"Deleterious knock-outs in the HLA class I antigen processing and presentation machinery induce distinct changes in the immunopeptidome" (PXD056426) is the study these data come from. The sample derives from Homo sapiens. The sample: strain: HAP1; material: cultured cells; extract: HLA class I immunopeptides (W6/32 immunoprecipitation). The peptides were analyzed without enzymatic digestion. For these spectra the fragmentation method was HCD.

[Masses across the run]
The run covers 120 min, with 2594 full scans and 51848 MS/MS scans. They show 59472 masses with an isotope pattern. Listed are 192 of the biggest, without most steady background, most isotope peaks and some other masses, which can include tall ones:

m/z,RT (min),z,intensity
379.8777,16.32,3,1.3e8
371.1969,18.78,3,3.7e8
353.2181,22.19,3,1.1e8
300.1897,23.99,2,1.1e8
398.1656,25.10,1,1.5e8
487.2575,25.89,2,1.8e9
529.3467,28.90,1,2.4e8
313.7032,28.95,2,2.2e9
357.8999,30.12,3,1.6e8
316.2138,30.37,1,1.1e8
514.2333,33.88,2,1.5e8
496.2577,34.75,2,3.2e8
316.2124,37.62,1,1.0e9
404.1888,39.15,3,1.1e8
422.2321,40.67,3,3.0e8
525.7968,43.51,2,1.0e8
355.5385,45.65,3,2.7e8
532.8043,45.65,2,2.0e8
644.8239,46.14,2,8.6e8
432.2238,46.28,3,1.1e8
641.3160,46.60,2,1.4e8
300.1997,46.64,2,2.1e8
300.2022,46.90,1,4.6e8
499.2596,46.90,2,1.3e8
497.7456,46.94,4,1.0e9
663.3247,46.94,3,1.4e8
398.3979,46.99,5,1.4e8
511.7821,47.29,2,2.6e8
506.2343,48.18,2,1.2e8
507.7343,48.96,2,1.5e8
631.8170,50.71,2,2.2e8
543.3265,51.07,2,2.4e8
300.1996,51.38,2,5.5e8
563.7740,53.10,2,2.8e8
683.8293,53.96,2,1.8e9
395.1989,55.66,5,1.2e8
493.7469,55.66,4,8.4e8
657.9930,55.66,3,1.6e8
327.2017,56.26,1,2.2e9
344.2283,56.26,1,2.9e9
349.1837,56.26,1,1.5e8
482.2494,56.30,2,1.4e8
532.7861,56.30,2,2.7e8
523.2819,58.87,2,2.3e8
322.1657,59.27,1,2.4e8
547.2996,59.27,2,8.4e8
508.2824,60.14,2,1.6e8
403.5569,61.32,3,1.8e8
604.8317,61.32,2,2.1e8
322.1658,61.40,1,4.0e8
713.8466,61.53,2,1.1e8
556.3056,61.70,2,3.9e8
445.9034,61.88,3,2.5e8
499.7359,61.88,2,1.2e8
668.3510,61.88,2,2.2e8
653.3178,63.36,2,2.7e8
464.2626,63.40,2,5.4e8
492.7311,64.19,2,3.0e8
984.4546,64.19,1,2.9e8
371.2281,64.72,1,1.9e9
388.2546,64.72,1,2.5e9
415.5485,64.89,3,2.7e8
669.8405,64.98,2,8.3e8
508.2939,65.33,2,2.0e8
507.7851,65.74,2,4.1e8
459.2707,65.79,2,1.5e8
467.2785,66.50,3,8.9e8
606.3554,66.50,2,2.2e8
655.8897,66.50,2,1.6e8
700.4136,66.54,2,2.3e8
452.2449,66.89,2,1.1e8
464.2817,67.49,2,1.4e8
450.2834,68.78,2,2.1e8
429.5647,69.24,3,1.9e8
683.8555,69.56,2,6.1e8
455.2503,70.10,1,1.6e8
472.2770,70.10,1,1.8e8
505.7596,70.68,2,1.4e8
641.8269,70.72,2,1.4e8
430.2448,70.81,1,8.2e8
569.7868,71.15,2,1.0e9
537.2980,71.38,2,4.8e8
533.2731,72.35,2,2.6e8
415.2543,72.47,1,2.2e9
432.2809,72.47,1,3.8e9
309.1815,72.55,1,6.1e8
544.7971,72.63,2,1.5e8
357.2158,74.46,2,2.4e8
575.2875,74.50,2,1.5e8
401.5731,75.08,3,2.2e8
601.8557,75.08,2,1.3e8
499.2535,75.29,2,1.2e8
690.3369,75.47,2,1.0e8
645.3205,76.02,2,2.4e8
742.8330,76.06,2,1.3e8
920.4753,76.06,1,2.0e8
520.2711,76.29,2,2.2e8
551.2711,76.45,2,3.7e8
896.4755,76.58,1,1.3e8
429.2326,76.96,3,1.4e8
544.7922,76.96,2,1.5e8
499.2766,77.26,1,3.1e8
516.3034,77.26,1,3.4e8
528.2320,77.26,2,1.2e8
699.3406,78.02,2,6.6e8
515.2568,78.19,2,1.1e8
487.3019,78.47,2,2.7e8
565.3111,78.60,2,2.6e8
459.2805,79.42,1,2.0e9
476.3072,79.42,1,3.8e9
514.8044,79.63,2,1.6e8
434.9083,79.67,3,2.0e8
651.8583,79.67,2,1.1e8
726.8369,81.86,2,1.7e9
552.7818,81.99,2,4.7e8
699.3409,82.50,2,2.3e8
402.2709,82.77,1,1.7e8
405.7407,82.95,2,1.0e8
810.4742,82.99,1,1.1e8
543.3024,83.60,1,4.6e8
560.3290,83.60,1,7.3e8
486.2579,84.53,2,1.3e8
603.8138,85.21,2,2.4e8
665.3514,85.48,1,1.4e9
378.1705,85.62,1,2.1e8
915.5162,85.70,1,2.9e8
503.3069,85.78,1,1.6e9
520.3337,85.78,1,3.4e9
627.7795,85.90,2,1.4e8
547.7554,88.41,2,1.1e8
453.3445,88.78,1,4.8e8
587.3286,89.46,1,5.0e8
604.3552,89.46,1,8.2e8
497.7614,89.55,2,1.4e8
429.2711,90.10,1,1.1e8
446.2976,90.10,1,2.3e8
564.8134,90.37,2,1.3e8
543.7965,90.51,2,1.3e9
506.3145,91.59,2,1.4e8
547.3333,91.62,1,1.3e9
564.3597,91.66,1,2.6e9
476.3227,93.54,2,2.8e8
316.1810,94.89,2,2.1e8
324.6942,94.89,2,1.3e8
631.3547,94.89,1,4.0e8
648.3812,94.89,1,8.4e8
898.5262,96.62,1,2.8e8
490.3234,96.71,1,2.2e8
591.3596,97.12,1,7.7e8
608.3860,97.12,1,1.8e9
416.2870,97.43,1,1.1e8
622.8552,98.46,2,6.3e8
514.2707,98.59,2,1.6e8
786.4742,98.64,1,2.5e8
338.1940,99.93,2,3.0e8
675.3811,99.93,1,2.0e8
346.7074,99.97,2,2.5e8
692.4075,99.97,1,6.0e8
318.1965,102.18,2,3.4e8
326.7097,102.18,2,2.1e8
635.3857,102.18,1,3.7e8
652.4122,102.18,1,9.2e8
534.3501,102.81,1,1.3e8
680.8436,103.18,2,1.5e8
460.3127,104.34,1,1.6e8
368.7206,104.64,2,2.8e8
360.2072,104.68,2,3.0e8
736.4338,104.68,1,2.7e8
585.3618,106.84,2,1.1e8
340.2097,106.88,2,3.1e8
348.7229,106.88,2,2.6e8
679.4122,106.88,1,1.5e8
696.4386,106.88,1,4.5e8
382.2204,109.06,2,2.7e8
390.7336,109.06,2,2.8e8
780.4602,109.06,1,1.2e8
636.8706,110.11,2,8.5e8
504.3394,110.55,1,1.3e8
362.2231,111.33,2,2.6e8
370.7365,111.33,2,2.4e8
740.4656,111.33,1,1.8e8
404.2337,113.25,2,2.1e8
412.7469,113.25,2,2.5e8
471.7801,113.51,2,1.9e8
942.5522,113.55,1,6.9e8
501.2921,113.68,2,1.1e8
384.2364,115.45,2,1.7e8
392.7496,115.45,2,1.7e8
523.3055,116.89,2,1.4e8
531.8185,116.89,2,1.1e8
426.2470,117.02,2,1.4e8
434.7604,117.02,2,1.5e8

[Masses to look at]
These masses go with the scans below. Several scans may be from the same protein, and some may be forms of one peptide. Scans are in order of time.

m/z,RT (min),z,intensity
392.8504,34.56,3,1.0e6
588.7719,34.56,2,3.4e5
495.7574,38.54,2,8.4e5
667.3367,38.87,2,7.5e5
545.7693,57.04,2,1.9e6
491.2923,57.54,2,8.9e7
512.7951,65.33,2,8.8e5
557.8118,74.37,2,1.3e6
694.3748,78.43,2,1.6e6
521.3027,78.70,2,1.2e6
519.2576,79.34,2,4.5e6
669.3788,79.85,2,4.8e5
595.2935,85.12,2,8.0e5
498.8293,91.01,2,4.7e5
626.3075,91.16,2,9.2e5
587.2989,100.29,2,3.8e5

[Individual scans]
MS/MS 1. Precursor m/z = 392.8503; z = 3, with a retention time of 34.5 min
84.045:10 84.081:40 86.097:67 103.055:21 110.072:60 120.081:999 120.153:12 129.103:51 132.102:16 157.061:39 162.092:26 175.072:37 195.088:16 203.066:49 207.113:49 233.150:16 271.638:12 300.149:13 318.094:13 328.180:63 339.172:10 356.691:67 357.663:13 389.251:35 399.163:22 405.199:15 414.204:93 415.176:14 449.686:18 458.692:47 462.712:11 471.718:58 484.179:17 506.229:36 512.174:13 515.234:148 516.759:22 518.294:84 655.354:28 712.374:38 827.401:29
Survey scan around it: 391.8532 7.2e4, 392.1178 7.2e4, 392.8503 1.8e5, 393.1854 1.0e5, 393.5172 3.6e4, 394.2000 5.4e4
What each peak is: 132.102 = y1 +L; 233.150 = y2 +T; 389.251 = y3 +R; 518.294 = y4 +E; 655.354 = y5 +H; 328.180 = y5^2+; 712.374 = y6 +G; 356.691 = y6^2+; 827.401 = y7 +D; 414.204 = y7^2+; 471.718 = y8^2+ +D; 515.234 = y9^2+ +S; 405.199 = y7-H2O^2+; 462.712 = y8-H2O^2+; 506.229 = y9-H2O^2+; 207.113 = a2; 175.072 = int SD-CO; 195.088 = int GH; 203.066 = int SD; 318.094 = int SDD; 84.045 = E-H2O immonium; 86.097 = L/I immonium; 110.072 = H immonium; 120.081 = F immonium
Likeliest peptide: FSDDGHERTL (prob. 0.99)

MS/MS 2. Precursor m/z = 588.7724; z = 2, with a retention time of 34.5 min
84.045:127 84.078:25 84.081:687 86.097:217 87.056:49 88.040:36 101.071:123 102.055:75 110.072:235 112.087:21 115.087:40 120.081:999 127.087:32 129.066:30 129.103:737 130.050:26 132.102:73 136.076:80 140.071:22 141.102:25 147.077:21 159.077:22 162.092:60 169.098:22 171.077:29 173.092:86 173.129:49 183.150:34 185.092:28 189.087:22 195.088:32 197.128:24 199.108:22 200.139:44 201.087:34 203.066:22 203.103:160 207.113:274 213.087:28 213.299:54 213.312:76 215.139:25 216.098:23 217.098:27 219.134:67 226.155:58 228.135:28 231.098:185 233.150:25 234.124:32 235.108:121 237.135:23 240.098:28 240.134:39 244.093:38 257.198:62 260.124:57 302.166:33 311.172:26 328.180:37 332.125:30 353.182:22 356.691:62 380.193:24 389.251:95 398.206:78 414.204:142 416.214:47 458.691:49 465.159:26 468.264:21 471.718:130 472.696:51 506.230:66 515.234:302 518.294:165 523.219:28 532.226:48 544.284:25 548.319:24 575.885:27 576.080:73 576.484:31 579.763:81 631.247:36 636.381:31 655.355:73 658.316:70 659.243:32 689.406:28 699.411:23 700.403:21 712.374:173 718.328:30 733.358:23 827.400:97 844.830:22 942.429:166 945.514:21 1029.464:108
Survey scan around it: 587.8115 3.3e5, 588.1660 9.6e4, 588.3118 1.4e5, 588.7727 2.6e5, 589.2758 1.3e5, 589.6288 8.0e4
Same neutral mass as scan 1, in a different charge state and at about the same time. The peaks in common include that scan's y5, y5^2+, y6, y6^2+, y7, y7^2+, y8^2+ and y9^2+.
What each peak is: 132.102 = y1 +L; 233.150 = y2 +T; 389.251 = y3 +R; 518.294 = y4 +E; 655.355 = y5 +H; 328.180 = y5^2+; 712.374 = y6 +G; 356.691 = y6^2+; 827.400 = y7 +D; 414.204 = y7^2+; 942.429 = y8 +D; 471.718 = y8^2+; 1029.464 = y9 +S; 515.234 = y9^2+; 235.108 = b2 +FS; 465.159 = b4 +DD; 659.243 = b6 +GH; 472.696 = b8^2+ +ER; 523.219 = b9^2+ +T; 215.139 = y2-H2O; 506.230 = y9-H2O^2+; 217.098 = b2-H2O; 332.125 = b3-H2O; 207.113 = a2; 631.247 = a6; 579.763 = parent-H2O^2+; 195.088 = int GH; 203.066 = int SD; 84.045 = E-H2O immonium; 86.097 = L/I immonium; 88.040 = D immonium; 102.055 = E immonium; 110.072 = H immonium; 112.087 = R-NH3 immonium; 120.081 = F immonium
Likeliest peptide: FSDDGHERTL (prob. 0.99)

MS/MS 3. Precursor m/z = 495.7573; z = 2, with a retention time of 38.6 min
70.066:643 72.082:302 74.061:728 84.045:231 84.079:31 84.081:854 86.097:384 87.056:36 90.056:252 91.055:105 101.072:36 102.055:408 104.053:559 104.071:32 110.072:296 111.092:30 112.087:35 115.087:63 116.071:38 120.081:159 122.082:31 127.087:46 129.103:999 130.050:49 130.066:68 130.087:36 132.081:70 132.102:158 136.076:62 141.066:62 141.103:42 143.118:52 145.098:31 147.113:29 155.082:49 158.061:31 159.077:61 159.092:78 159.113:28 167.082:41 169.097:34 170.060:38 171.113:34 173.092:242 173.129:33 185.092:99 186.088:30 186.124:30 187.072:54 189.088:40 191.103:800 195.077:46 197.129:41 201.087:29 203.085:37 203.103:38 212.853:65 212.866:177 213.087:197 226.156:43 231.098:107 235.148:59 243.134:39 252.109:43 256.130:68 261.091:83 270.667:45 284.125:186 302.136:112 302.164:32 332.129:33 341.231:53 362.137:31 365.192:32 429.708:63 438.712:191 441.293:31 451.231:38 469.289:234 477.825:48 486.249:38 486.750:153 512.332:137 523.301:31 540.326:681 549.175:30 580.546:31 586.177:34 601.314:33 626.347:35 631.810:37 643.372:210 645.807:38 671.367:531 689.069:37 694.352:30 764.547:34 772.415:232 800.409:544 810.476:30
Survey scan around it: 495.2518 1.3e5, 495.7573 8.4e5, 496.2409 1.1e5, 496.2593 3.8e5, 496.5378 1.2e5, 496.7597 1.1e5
What each peak is: 90.056 = y1 +A; 191.103 = y2 +T; 341.231 = b3 +RLA; 469.289 = b4 +Q; 235.148 = b4^2+; 540.326 = b5 +A; 270.667 = b5^2+; 671.367 = b6 +M; 800.409 = b7 +E; 451.231 = b8^2+ +T; 173.092 = y2-H2O; 302.136 = y3-H2O; 523.301 = b5-NH3; 441.293 = a4; 512.332 = a5; 643.372 = a6; 772.415 = a7; 486.750 = parent-H2O^2+; 332.129 = int AME; 362.137 = int MET; 74.061 = T immonium; 84.045 = E-H2O immonium; 86.097 = L/I immonium; 101.072 = Q immonium; 102.055 = E immonium; 104.053 = M immonium; 112.087 = R-NH3 immonium
Likeliest peptide: RLAQAMETA (prob. 0.99)

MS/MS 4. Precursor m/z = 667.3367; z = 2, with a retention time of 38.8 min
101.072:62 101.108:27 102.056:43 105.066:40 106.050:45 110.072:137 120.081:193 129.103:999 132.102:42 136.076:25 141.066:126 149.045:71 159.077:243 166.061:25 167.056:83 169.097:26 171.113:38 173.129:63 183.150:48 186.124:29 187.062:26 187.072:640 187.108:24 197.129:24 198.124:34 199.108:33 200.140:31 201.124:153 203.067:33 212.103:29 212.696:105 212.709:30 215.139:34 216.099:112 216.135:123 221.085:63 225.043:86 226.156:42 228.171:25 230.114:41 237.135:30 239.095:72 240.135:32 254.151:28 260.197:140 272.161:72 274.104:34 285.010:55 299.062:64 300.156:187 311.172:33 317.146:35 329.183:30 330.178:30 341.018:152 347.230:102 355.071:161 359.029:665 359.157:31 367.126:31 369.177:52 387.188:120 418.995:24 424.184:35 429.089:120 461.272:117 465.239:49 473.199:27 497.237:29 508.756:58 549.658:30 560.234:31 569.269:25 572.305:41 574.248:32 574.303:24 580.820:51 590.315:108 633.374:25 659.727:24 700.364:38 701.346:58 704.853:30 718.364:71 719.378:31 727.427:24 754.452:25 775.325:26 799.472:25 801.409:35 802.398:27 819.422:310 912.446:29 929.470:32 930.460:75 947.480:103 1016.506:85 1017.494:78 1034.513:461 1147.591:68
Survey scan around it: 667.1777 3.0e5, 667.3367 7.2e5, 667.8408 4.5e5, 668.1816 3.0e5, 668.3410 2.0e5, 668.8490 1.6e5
What each peak is: 132.102 = y1 +L; 260.197 = y2 +K; 347.230 = y3 +S; 461.272 = y4 +N; 590.315 = y5 +E; 819.422 = y7 +TQ; 947.480 = y8 +Q; 1034.513 = y9 +S; 1147.591 = y10 +I; 574.303 = y10^2+; 187.072 = b2 +GE; 300.156 = b3 +I; 387.188 = b4 +S; 572.305 = y5-H2O; 700.364 = y6-H2O; 701.346 = y6-NH3; 801.409 = y7-H2O; 802.398 = y7-NH3; 929.470 = y8-H2O; 930.460 = y8-NH3; 465.239 = y8-H2O^2+; 1016.506 = y9-H2O; 1017.494 = y9-NH3; 508.756 = y9-H2O^2+; 369.177 = b4-H2O; 497.237 = b5-H2O; 159.077 = a2; 272.161 = a3; 311.172 = int ISQ-H2O; 317.146 = int SQT; 329.183 = int ISQ; 330.178 = int NSK; 359.157 = int TQE; 473.199 = int TQEN; 101.072 = Q immonium; 101.108 = K immonium; 102.056 = E immonium
Likeliest peptide: GEISQTQENSKL (prob. 0.99)

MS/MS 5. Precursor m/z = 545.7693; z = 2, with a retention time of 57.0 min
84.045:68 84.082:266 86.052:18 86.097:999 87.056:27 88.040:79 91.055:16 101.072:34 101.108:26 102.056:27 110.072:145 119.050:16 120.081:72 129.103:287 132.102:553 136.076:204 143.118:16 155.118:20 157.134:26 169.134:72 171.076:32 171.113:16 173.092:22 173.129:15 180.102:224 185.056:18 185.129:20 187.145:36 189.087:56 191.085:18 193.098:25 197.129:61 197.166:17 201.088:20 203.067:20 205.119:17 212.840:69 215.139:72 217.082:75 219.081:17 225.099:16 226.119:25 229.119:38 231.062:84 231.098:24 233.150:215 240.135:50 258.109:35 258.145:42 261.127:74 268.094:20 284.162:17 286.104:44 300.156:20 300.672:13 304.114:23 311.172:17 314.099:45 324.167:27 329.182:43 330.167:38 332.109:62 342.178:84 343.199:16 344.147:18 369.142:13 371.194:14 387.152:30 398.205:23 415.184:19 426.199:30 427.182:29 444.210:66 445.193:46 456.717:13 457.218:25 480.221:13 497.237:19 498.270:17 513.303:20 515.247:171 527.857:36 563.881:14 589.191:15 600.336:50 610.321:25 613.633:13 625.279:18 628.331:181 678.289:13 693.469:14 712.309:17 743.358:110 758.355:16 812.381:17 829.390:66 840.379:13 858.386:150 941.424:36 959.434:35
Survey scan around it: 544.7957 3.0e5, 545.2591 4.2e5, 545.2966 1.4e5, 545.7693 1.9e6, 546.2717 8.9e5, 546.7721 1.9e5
What each peak is: 132.102 = y1 +L; 233.150 = y2 +T; 258.145 = b2 +KE; 329.182 = b3 +A; 444.210 = b4 +D; 515.247 = b5 +A; 628.331 = b6 +I; 743.358 = b7 +D; 858.386 = b8 +D; 959.434 = b9 +T; 480.221 = b9^2+; 215.139 = y2-H2O; 330.167 = y3-H2O; 445.193 = y4-H2O; 240.135 = b2-H2O; 311.172 = b3-H2O; 426.199 = b4-H2O; 427.182 = b4-NH3; 497.237 = b5-H2O; 610.321 = b6-H2O; 840.379 = b8-H2O; 941.424 = b9-H2O; 101.108 = a1; 600.336 = a6; 157.134 = int AI-CO; 173.092 = int EA-CO; 185.129 = int AI; 189.087 = int DT-CO; 201.088 = int EA; 203.067 = int DD-CO; 217.082 = int DT; 229.119 = int ID; 231.062 = int DD; 258.109 = int ADA; 300.156 = int DAI; 314.099 = int DDT-H2O; 332.109 = int DDT; 344.147 = int IDD; 371.194 = int ADAI; 387.152 = int EADA; 415.184 = int DAID; 84.045 = E-H2O immonium; 84.082 = K-NH3 immonium; 86.097 = L/I immonium; 88.040 = D immonium; 102.056 = E immonium
Likeliest peptide: KEADAIDDTL (prob. 0.99)

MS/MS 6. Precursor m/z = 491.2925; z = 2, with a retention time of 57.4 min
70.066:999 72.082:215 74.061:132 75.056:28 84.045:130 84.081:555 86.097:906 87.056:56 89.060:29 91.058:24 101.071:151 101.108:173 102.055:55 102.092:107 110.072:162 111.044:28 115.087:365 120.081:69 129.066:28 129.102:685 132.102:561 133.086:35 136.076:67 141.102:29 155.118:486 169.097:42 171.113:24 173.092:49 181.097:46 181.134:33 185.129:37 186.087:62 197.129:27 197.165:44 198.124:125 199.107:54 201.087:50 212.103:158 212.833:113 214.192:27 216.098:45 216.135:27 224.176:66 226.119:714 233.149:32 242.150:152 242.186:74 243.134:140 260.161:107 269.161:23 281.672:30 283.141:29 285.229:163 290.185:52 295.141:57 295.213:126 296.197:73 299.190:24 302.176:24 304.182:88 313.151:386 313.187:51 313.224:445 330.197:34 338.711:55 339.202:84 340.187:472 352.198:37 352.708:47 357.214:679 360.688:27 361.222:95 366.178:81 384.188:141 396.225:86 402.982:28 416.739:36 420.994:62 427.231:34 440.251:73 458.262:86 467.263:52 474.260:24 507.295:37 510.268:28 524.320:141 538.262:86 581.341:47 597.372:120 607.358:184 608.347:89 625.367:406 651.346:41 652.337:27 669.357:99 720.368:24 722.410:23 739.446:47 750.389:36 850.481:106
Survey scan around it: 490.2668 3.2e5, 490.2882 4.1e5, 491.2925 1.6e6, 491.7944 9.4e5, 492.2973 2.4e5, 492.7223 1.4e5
What each peak is: 132.102 = y1 +L; 260.161 = y2 +Q; 357.214 = y3 +P; 458.262 = y4 +T; 669.357 = y6 +PN; 242.186 = b2 +KI; 313.224 = b3 +A; 524.320 = b5 +PN; 625.367 = b6 +T; 313.187 = b6^2+; 850.481 = b8 +PQ; 242.150 = y2-H2O; 243.134 = y2-NH3; 339.202 = y3-H2O; 340.187 = y3-NH3; 440.251 = y4-H2O; 651.346 = y6-H2O; 652.337 = y6-NH3; 224.176 = b2-H2O; 295.213 = b3-H2O; 296.197 = b3-NH3; 197.129 = b4-NH3^2+; 507.295 = b5-NH3; 607.358 = b6-H2O; 304.182 = b6-H2O^2+; 352.708 = b7-H2O^2+; 416.739 = b8-H2O^2+; 101.108 = a1; 214.192 = a2; 285.229 = a3; 597.372 = a6; 141.102 = int AP-CO; 169.097 = int AP; 171.113 = int TP-CO; 181.097 = int TP-H2O; 185.129 = int IA; 198.124 = int PQ-CO; 199.107 = int TP; 212.103 = int PN; 216.098 = int NT; 226.119 = int PQ; 283.141 = int APN; 295.141 = int PNT-H2O; 313.151 = int PNT; 384.188 = int APNT; 396.225 = int IAPN; 538.262 = int PNTPQ; 70.066 = P immonium; 74.061 = T immonium; 84.045 = Q-NH3 immonium; 84.081 = K-NH3 immonium; 86.097 = L/I immonium; 87.056 = N immonium; 101.071 = Q immonium
Likeliest peptide: KIAPNTPQL (prob. 0.99)

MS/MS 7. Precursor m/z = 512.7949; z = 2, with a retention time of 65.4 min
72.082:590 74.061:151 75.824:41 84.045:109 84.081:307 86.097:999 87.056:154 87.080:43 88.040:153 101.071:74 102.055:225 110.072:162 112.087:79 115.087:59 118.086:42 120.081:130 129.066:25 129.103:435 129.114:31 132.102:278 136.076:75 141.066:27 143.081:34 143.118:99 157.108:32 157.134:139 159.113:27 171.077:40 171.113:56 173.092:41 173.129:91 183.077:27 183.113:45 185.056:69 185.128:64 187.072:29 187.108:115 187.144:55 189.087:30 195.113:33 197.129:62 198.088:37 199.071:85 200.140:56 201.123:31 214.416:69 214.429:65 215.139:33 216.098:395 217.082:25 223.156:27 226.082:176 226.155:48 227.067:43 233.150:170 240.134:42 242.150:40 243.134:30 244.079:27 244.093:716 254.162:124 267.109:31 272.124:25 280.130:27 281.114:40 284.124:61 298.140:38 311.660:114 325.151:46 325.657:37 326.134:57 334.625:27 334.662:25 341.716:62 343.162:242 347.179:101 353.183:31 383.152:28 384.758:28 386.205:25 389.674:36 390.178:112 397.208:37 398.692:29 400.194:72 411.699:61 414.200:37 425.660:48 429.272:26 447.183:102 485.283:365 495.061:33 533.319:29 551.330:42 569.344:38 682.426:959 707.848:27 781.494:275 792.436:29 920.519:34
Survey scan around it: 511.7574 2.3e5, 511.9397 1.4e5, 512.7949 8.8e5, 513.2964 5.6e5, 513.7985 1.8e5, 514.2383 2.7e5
What each peak is: 132.102 = y1 +L; 233.150 = y2 +T; 429.272 = y4 +PV; 682.426 = y6 +PR; 341.716 = y6^2+; 781.494 = y7 +V; 244.093 = b2 +NE; 343.162 = b3 +V; 792.436 = b7; 215.139 = y2-H2O; 226.082 = b2-H2O; 227.067 = b2-NH3; 325.151 = b3-H2O; 326.134 = b3-NH3; 87.056 = a1; 216.098 = a2; 173.129 = int VT-CO; 183.113 = int VT-H2O; 197.129 = int VP; 201.123 = int VT; 254.162 = int PR; 551.330 = int PRPVT; 72.082 = V immonium; 74.061 = T immonium; 84.045 = E-H2O immonium; 86.097 = L/I immonium; 102.055 = E immonium; 112.087 = R-NH3 immonium; 129.114 = R immonium
Likeliest peptide: NEVPRPVTL (prob. 0.98)

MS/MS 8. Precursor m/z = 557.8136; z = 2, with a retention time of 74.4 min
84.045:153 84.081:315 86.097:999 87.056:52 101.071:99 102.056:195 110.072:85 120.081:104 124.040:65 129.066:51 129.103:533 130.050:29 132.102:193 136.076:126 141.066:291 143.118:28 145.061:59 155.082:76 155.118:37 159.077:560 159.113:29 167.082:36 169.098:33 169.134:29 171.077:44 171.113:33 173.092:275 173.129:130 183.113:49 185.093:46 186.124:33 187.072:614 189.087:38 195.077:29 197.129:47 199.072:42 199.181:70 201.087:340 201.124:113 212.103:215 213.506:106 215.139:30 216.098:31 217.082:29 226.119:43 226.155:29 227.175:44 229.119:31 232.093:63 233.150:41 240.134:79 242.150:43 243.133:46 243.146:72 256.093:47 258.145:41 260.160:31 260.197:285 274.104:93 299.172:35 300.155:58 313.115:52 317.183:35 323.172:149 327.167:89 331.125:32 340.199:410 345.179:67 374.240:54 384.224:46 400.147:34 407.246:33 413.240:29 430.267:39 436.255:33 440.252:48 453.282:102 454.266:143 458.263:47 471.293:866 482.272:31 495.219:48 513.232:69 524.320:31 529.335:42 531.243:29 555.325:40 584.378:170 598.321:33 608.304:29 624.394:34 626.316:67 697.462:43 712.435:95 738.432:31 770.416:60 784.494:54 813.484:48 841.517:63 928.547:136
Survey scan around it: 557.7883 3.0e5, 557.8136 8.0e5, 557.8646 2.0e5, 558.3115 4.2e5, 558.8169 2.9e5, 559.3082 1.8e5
What each peak is: 132.102 = y1 +L; 260.197 = y2 +K; 374.240 = y3 +N; 471.293 = y4 +P; 584.378 = y5 +L; 697.462 = y6 +L; 784.494 = y7 +S; 841.517 = y8 +G; 928.547 = y9 +S; 187.072 = b2 +GE; 274.104 = b3 +S; 331.125 = b4 +G; 531.243 = b6 +SL; 453.282 = y4-H2O; 454.266 = y4-NH3; 256.093 = b3-H2O; 313.115 = b4-H2O; 400.147 = b5-H2O; 513.232 = b6-H2O; 626.316 = b7-H2O; 159.077 = a2; 145.061 = int SG; 173.129 = int SL-CO; 183.113 = int SL-H2O; 189.087 = int ES-CO; 199.072 = int ES-H2O; 199.181 = int LL-CO; 201.124 = int SL; 212.103 = int PN; 217.082 = int ES; 227.175 = int LL; 232.093 = int SGS; 240.134 = int GSL-H2O; 243.146 = int NK; 258.145 = int GSL; 340.199 = int PNK; 345.179 = int SGSL; 84.045 = E-H2O immonium; 84.081 = K-NH3 immonium; 86.097 = L/I immonium; 87.056 = N immonium; 102.056 = E immonium
Likeliest peptide: GESGSLLPNKL (prob. 0.99)

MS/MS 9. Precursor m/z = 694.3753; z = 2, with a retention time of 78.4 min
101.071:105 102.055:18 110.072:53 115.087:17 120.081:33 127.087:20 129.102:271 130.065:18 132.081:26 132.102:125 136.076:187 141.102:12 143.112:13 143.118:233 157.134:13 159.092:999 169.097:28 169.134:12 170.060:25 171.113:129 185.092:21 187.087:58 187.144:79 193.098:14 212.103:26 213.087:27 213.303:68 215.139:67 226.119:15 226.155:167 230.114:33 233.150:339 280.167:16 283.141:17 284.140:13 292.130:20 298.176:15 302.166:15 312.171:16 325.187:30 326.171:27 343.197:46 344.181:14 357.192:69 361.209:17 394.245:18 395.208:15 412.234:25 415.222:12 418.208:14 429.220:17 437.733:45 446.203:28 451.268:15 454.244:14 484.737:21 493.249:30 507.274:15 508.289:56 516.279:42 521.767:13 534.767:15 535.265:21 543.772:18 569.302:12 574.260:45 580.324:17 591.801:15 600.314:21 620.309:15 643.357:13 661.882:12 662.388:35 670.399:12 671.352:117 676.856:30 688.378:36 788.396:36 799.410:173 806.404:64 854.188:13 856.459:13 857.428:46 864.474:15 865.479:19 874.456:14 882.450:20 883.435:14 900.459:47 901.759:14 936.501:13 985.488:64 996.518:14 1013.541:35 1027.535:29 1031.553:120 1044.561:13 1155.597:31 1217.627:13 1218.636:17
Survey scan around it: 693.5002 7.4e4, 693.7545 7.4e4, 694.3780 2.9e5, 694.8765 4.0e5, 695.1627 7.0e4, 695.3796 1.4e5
What each peak is: 132.102 = y1 +I; 233.150 = y2 +T; 361.209 = y3 +Q; 806.404 = y8; 1031.553 = y10 +PK; 516.279 = y10^2+; 1217.627 = y11 +W; 171.113 = b2 +AV; 357.192 = b3 +W; 454.244 = b4 +P; 864.474 = b9; 1027.535 = b10 +Y; 1155.597 = b11 +Q; 215.139 = y2-H2O; 343.197 = y3-H2O; 344.181 = y3-NH3; 620.309 = y6-H2O; 788.396 = y8-H2O; 1013.541 = y10-H2O; 507.274 = y10-H2O^2+; 600.314 = y11-H2O^2+; 569.302 = b11-H2O^2+; 143.118 = a2; 141.102 = int PA-CO; 169.097 = int PA; 212.103 = int QT-H2O; 226.119 = int PAG; 226.155 = int PK; 230.114 = int QT; 283.141 = int PAGG; 284.140 = int WP; 292.130 = int YQ; 394.245 = int PKPA; 412.234 = int WPK; 446.203 = int PAGGY; 451.268 = int PKPAG; 508.289 = int PKPAGG; 574.260 = int PAGGYQ; 101.071 = Q immonium; 136.076 = Y immonium; 159.092 = W immonium; 1218.636 = y11 iso1
Likeliest peptide: AVWPKPAGGYQTI (prob. 0.99)

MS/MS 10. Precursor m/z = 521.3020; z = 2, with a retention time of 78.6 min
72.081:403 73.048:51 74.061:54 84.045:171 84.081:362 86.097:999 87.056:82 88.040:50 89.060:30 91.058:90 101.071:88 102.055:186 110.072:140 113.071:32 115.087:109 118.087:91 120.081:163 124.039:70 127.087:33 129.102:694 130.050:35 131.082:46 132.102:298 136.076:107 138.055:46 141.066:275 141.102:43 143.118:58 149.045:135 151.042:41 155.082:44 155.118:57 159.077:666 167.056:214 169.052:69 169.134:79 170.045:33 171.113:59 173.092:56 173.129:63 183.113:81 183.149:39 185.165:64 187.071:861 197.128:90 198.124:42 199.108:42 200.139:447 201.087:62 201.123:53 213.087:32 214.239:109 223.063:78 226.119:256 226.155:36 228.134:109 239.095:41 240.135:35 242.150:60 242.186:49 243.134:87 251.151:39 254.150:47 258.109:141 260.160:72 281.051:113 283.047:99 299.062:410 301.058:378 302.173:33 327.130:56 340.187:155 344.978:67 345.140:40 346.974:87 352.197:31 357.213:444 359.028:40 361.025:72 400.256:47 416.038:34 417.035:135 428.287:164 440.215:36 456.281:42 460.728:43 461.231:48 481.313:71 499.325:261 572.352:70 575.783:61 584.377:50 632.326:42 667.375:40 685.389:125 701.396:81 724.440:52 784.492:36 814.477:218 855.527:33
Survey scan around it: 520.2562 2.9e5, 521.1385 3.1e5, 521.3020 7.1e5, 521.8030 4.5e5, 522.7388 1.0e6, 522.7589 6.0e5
What each peak is: 132.102 = y1 +L; 260.160 = y2 +Q; 357.213 = y3 +P; 456.281 = y4 +V; 584.377 = y5 +K; 784.492 = y7 +SI; 855.527 = y8 +A; 187.071 = b2 +GE; 258.109 = b3 +A; 345.140 = b4 +S; 685.389 = b7 +IKV; 242.150 = y2-H2O; 243.134 = y2-NH3; 340.187 = y3-NH3; 327.130 = b4-H2O; 440.215 = b5-H2O; 667.375 = b7-H2O; 159.077 = a2; 400.256 = int ASIK; 428.287 = int SIKV; 72.081 = V immonium; 84.045 = E-H2O immonium; 84.081 = K-NH3 immonium; 86.097 = L/I immonium; 101.071 = Q immonium; 102.055 = E immonium
Likeliest peptide: GEASIKVPQL (prob. 0.99)

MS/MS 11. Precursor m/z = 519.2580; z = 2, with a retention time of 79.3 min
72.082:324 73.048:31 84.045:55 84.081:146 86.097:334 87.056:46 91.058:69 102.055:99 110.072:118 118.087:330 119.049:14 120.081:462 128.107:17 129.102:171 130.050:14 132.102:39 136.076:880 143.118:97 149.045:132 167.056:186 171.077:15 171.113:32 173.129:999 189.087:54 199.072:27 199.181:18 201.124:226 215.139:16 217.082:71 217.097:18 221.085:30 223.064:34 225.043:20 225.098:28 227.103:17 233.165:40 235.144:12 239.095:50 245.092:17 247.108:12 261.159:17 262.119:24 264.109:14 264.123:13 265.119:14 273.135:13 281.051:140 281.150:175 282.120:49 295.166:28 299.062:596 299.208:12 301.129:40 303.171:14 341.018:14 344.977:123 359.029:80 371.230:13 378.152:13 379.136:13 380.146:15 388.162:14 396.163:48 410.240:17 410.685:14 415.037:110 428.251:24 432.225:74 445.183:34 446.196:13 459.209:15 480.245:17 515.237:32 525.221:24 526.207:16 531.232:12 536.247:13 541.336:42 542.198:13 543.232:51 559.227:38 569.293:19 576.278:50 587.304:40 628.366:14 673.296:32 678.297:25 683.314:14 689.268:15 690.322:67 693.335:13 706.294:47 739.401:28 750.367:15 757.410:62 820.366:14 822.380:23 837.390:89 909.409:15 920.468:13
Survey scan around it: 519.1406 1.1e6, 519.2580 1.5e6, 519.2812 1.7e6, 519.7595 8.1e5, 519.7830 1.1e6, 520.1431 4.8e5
What each peak is: 132.102 = y1 +L; 295.166 = y2 +Y; 432.225 = y3 +H; 576.278 = y5 +GS; 690.322 = y6 +N; 837.390 = y7 +F; 201.124 = b2 +SL; 673.296 = y6-NH3; 820.366 = y7-NH3; 410.685 = y7-NH3^2+; 173.129 = a2; 225.098 = int SH; 233.165 = int LF-CO; 261.159 = int LF; 262.119 = int FN; 264.109 = int GSH-H2O; 273.135 = int HY-CO; 282.120 = int GSH; 301.129 = int HY; 388.162 = int SHY; 396.163 = int NGSH; 445.183 = int GSHY; 86.097 = L/I immonium; 87.056 = N immonium; 110.072 = H immonium; 120.081 = F immonium; 136.076 = Y immonium
Likeliest peptide: SLFNGSHYL (prob. 0.99)
Apparently also in the isolation window: GLKELSEYV, charge 2, m/z 519.28; its peaks: 118.087 = y1; 171.113 = b2; 281.150 = y2; 299.208 = b3; 428.251 = b4; 541.336 = b5; 628.366 = b6; 757.410 = b7; 920.468 = b8

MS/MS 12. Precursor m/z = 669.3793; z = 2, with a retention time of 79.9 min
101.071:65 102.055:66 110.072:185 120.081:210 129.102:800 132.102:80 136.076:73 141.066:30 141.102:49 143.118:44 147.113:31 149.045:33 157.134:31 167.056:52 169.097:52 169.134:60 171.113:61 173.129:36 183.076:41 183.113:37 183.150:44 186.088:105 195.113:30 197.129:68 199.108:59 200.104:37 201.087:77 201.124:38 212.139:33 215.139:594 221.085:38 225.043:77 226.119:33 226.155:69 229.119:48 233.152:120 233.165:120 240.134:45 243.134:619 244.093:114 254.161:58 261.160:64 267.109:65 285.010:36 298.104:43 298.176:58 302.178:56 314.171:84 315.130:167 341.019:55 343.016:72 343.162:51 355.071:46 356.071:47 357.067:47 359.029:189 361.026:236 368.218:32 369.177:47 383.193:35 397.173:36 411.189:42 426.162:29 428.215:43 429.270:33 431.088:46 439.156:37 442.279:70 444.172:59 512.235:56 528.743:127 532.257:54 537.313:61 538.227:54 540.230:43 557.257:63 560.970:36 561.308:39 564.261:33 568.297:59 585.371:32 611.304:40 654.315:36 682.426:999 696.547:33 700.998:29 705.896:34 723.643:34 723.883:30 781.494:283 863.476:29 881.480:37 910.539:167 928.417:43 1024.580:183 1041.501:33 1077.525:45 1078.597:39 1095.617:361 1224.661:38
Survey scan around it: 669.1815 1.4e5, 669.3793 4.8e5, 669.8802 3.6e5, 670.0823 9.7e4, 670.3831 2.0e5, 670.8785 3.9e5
Relative to scan 7, the neutral mass is about 313.17 Da heavier. The peaks in common include scan 7's y1, y2, y4, y6 and y7. Shifted by that mass: scan 7's b2 to 557.257 (b5 here).
What each peak is: 132.102 = y1 +L; 233.152 = y2 +T; 429.270 = y4 +PV; 585.371 = y5 +R; 682.426 = y6 +P; 781.494 = y7 +V; 910.539 = y8 +E; 1024.580 = y9 +N; 1095.617 = y10 +A; 1224.661 = y11 +E; 243.134 = b2 +LE; 314.171 = b3 +A; 428.215 = b4 +N; 557.257 = b5 +E; 1078.597 = y10-NH3; 411.189 = b4-NH3; 540.230 = b5-NH3; 215.139 = a2; 169.134 = int VP-CO; 173.129 = int VT-CO; 183.076 = int EA-H2O; 183.113 = int VT-H2O; 186.088 = int AN; 197.129 = int VP; 201.087 = int EA; 201.124 = int VT; 229.119 = int EV; 244.093 = int NE; 254.161 = int PR; 298.176 = int PVT; 315.130 = int EAN; 343.162 = int NEV; 444.172 = int EANE; 102.055 = E immonium
Likeliest peptide: LEANEVPRPVTL (prob. 0.99)

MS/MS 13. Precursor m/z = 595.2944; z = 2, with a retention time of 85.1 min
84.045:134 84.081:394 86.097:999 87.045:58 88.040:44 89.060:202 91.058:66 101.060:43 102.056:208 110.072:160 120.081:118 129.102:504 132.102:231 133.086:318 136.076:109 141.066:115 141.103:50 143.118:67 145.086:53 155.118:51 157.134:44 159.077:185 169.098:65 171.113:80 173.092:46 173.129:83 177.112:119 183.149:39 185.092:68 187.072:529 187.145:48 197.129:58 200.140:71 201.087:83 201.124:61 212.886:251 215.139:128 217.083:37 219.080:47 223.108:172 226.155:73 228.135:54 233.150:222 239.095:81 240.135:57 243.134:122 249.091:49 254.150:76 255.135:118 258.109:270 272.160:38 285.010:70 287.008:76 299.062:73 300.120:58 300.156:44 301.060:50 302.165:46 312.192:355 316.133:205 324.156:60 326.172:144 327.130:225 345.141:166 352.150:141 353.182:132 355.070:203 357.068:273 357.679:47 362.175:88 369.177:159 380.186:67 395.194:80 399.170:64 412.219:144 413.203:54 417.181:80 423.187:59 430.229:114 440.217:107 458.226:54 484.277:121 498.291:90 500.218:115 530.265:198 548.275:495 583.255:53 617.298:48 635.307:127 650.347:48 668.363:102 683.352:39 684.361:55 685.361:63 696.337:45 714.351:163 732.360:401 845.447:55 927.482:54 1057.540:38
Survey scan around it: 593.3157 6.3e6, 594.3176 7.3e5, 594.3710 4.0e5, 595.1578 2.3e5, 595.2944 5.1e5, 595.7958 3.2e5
What each peak is: 132.102 = y1 +L; 233.150 = y2 +T; 380.186 = y3 +M[Oxidation]; 548.275 = y5 +PA; 635.307 = y6 +S; 732.360 = y7 +P; 845.447 = y8 +L; 187.072 = b2 +GE; 258.109 = b3 +A; 345.141 = b4 +S; 458.226 = b5 +L; 215.139 = y2-H2O; 362.175 = y3-H2O; 484.277 = y5-CH4SO; 530.265 = y5-H2O; 617.298 = y6-H2O; 668.363 = y7-CH4SO; 714.351 = y7-H2O; 327.130 = b4-H2O; 440.217 = b5-H2O; 159.077 = a2; 430.229 = a5; 254.150 = int ASL-H2O; 272.160 = int ASL; 316.133 = int PAM[Oxidation]; 353.182 = int PSPA; 417.181 = int PAM[Oxidation]T; 500.218 = int PSPAM[Oxidation]; 84.045 = E-H2O immonium; 86.097 = L/I immonium; 102.056 = E immonium
Likeliest peptide: GEASLPSPAM[Oxidation]TL (prob. 0.99)

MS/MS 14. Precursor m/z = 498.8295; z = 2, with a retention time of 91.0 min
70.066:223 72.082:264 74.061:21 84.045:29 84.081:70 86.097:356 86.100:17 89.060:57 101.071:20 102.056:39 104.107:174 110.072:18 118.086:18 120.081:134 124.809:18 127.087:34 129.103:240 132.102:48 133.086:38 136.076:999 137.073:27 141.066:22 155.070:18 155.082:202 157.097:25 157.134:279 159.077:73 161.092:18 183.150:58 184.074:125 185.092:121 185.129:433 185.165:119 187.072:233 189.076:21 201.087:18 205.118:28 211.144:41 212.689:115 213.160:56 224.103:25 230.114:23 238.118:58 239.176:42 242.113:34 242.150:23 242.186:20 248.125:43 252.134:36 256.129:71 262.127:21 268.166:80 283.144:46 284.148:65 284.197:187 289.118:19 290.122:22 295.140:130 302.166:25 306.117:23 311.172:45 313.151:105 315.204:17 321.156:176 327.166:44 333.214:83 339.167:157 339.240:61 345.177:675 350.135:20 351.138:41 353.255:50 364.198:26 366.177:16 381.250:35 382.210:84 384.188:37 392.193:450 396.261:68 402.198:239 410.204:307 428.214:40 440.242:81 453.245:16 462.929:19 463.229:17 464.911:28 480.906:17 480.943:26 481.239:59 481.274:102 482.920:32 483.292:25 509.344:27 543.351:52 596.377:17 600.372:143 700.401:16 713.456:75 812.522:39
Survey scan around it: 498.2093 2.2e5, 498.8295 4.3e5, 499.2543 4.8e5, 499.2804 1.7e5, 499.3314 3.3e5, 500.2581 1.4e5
What each peak is: 118.086 = y1 +V; 205.118 = y2 +S; 333.214 = y3 +K; 543.351 = y5 +PL; 600.372 = y6 +G; 713.456 = y7 +L; 812.522 = y8 +V; 185.129 = b2 +AL; 284.197 = b3 +V; 315.204 = y3-H2O; 157.134 = a2; 268.166 = int LGP; 339.240 = int PLK; 381.250 = int LGPL; 396.261 = int GPLK; 70.066 = P immonium; 72.082 = V immonium; 84.081 = K-NH3 immonium; 86.097 = L/I immonium
Likeliest peptide: ALVLGPLKSV (prob. 0.99)

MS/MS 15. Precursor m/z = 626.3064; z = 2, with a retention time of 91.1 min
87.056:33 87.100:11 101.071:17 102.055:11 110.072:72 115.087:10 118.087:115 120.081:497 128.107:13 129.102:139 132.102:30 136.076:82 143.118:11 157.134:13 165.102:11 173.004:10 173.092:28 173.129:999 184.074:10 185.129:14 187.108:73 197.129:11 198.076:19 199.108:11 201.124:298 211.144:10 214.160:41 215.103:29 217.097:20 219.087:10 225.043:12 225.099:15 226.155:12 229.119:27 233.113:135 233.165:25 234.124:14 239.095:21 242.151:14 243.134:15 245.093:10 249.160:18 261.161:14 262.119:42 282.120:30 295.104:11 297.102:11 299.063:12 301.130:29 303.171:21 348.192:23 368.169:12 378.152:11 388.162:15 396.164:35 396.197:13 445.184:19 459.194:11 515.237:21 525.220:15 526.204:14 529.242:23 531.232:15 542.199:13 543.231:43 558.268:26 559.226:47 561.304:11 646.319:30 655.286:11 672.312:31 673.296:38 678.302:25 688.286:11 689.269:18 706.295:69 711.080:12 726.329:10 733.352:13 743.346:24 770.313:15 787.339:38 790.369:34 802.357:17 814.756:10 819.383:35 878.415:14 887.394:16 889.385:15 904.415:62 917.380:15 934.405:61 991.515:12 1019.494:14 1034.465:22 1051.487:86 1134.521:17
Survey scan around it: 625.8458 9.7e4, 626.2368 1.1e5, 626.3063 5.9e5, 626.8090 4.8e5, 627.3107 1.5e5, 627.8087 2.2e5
Against scan 11, this peptide measures about 214.10 Da heavier. Shared peaks include that scan's b2. Moved by the same mass: that scan's y3 to 646.319 (y5 here), y5 to 790.369 (y7 here), y6 to 904.415 (y8 here), y7 to 1051.487 (y9 here).
What each peak is: 118.087 = y1 +V; 233.113 = y2 +D; 646.319 = y5 +HYL; 733.352 = y6 +S; 790.369 = y7 +G; 904.415 = y8 +N; 1051.487 = y9 +F; 201.124 = b2 +SL; 348.192 = b3 +F; 743.346 = b7; 1019.494 = b9 +YL; 1134.521 = b10 +D; 215.103 = y2-H2O; 887.394 = y8-NH3; 1034.465 = y9-NH3; 889.385 = b8-NH3; 173.129 = a2; 225.099 = int SH; 229.119 = int LD; 233.165 = int LF-CO; 234.124 = int FN-CO; 261.161 = int LF; 262.119 = int FN; 282.120 = int GSH; 301.130 = int HY; 388.162 = int SHY; 396.164 = int NGSH; 445.184 = int GSHY; 529.242 = int HYLD; 87.056 = N immonium; 110.072 = H immonium; 120.081 = F immonium; 136.076 = Y immonium
Likeliest peptide: SLFNGSHYLDV (prob. 0.99)

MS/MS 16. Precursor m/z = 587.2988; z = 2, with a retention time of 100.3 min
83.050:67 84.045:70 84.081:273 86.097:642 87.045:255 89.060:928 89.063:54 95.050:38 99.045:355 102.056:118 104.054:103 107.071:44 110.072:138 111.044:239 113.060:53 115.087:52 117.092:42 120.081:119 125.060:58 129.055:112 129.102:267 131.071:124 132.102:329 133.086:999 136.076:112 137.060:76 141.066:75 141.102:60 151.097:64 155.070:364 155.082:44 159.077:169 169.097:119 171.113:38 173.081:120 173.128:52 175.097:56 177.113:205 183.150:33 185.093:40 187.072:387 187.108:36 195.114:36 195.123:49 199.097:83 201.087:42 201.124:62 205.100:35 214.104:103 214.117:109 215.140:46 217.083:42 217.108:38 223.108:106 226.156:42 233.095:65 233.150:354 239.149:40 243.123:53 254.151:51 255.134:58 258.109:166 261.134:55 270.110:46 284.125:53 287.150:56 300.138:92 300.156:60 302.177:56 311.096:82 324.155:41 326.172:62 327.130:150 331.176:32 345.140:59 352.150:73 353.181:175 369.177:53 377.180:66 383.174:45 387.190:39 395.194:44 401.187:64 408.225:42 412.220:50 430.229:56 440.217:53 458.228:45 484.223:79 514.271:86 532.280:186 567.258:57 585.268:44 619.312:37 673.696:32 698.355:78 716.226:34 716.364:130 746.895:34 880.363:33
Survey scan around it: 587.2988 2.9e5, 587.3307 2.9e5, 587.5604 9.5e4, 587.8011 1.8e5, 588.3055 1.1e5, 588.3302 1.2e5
Against scan 13, the neutral mass is about 15.99 Da lighter. The peaks in common include scan 13's b2, b3, b4, b5, y1 and y2. Shifted by that mass: scan 13's y5 to 532.280, y6 to 619.312, y7 to 716.364.
What each peak is: 132.102 = y1 +L; 233.150 = y2 +T; 532.280 = y5 +PAM; 619.312 = y6 +S; 716.364 = y7 +P; 187.072 = b2 +GE; 258.109 = b3 +A; 345.140 = b4 +S; 458.228 = b5 +L; 215.140 = y2-H2O; 514.271 = y5-H2O; 698.355 = y7-H2O; 327.130 = b4-H2O; 440.217 = b5-H2O; 159.077 = a2; 430.229 = a5; 300.138 = int PAM; 353.181 = int PSPA; 401.187 = int PAMT; 484.223 = int PSPAM; 585.268 = int PSPAMT; 84.045 = E-H2O immonium; 86.097 = L/I immonium; 102.056 = E immonium; 104.054 = M immonium
Likeliest peptide: GEASLPSPAMTL (prob. 0.99)

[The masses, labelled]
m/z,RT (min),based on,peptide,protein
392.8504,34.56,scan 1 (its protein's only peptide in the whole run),FSDDGHERTL,WSCD1 (rests on one peptide)
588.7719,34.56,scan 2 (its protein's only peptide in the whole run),FSDDGHERTL,WSCD1 (rests on one peptide)
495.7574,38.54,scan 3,RLAQAMETA,PJA2 (or a close relative)
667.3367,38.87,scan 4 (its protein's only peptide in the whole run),GEISQTQENSKL,CEP97 (rests on one peptide)
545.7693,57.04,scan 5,KEADAIDDTL,DAAM1
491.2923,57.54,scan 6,KIAPNTPQL,NOMO1 (or a close relative)
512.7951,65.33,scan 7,NEVPRPVTL,NOP2
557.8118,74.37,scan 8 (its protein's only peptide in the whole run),GESGSLLPNKL,CHCHD1 (rests on one peptide)
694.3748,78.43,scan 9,AVWPKPAGGYQTI,PJA2
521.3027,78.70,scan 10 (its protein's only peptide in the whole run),GEASIKVPQL,OSGEPL1 (rests on one peptide)
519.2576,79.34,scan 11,SLFNGSHYL,PMS1
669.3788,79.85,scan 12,LEANEVPRPVTL,NOP2
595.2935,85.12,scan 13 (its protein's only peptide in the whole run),GEASLPSPAM[Oxidation]TL,KIAA1191 (rests on one peptide)
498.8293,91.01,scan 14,ALVLGPLKSV,NOMO1 (or a close relative)
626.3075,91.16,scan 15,SLFNGSHYLDV,PMS1
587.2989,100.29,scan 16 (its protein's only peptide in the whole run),GEASLPSPAMTL,KIAA1191 (rests on one peptide)

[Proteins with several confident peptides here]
- Scans 3 and 9: 2 peptides of E3 ubiquitin-protein ligase Praja-2 (PJA2, O43164). These scans cover residues 19-31 and 582-590 of its 708 residues. 1 of the peptides could also come from a close relative.
- Scans 6 and 14: 2 peptides of BOS complex subunit NOMO1 (NOMO1, Q15155). These scans cover residues 392-400 and 693-702 of its 1222 residues. Each could also come from a close relative.
- Scans 7 and 12: 2 peptides of 28S rRNA (cytosine(4447)-C(5))-methyltransferase (NOP2, P46087). These scans cover residues 301-312 of its 812 residues.
- Scans 11 and 15: 2 peptides of PMS1 protein homolog 1 (PMS1, P54277). These scans cover residues 781-791 of its 932 residues.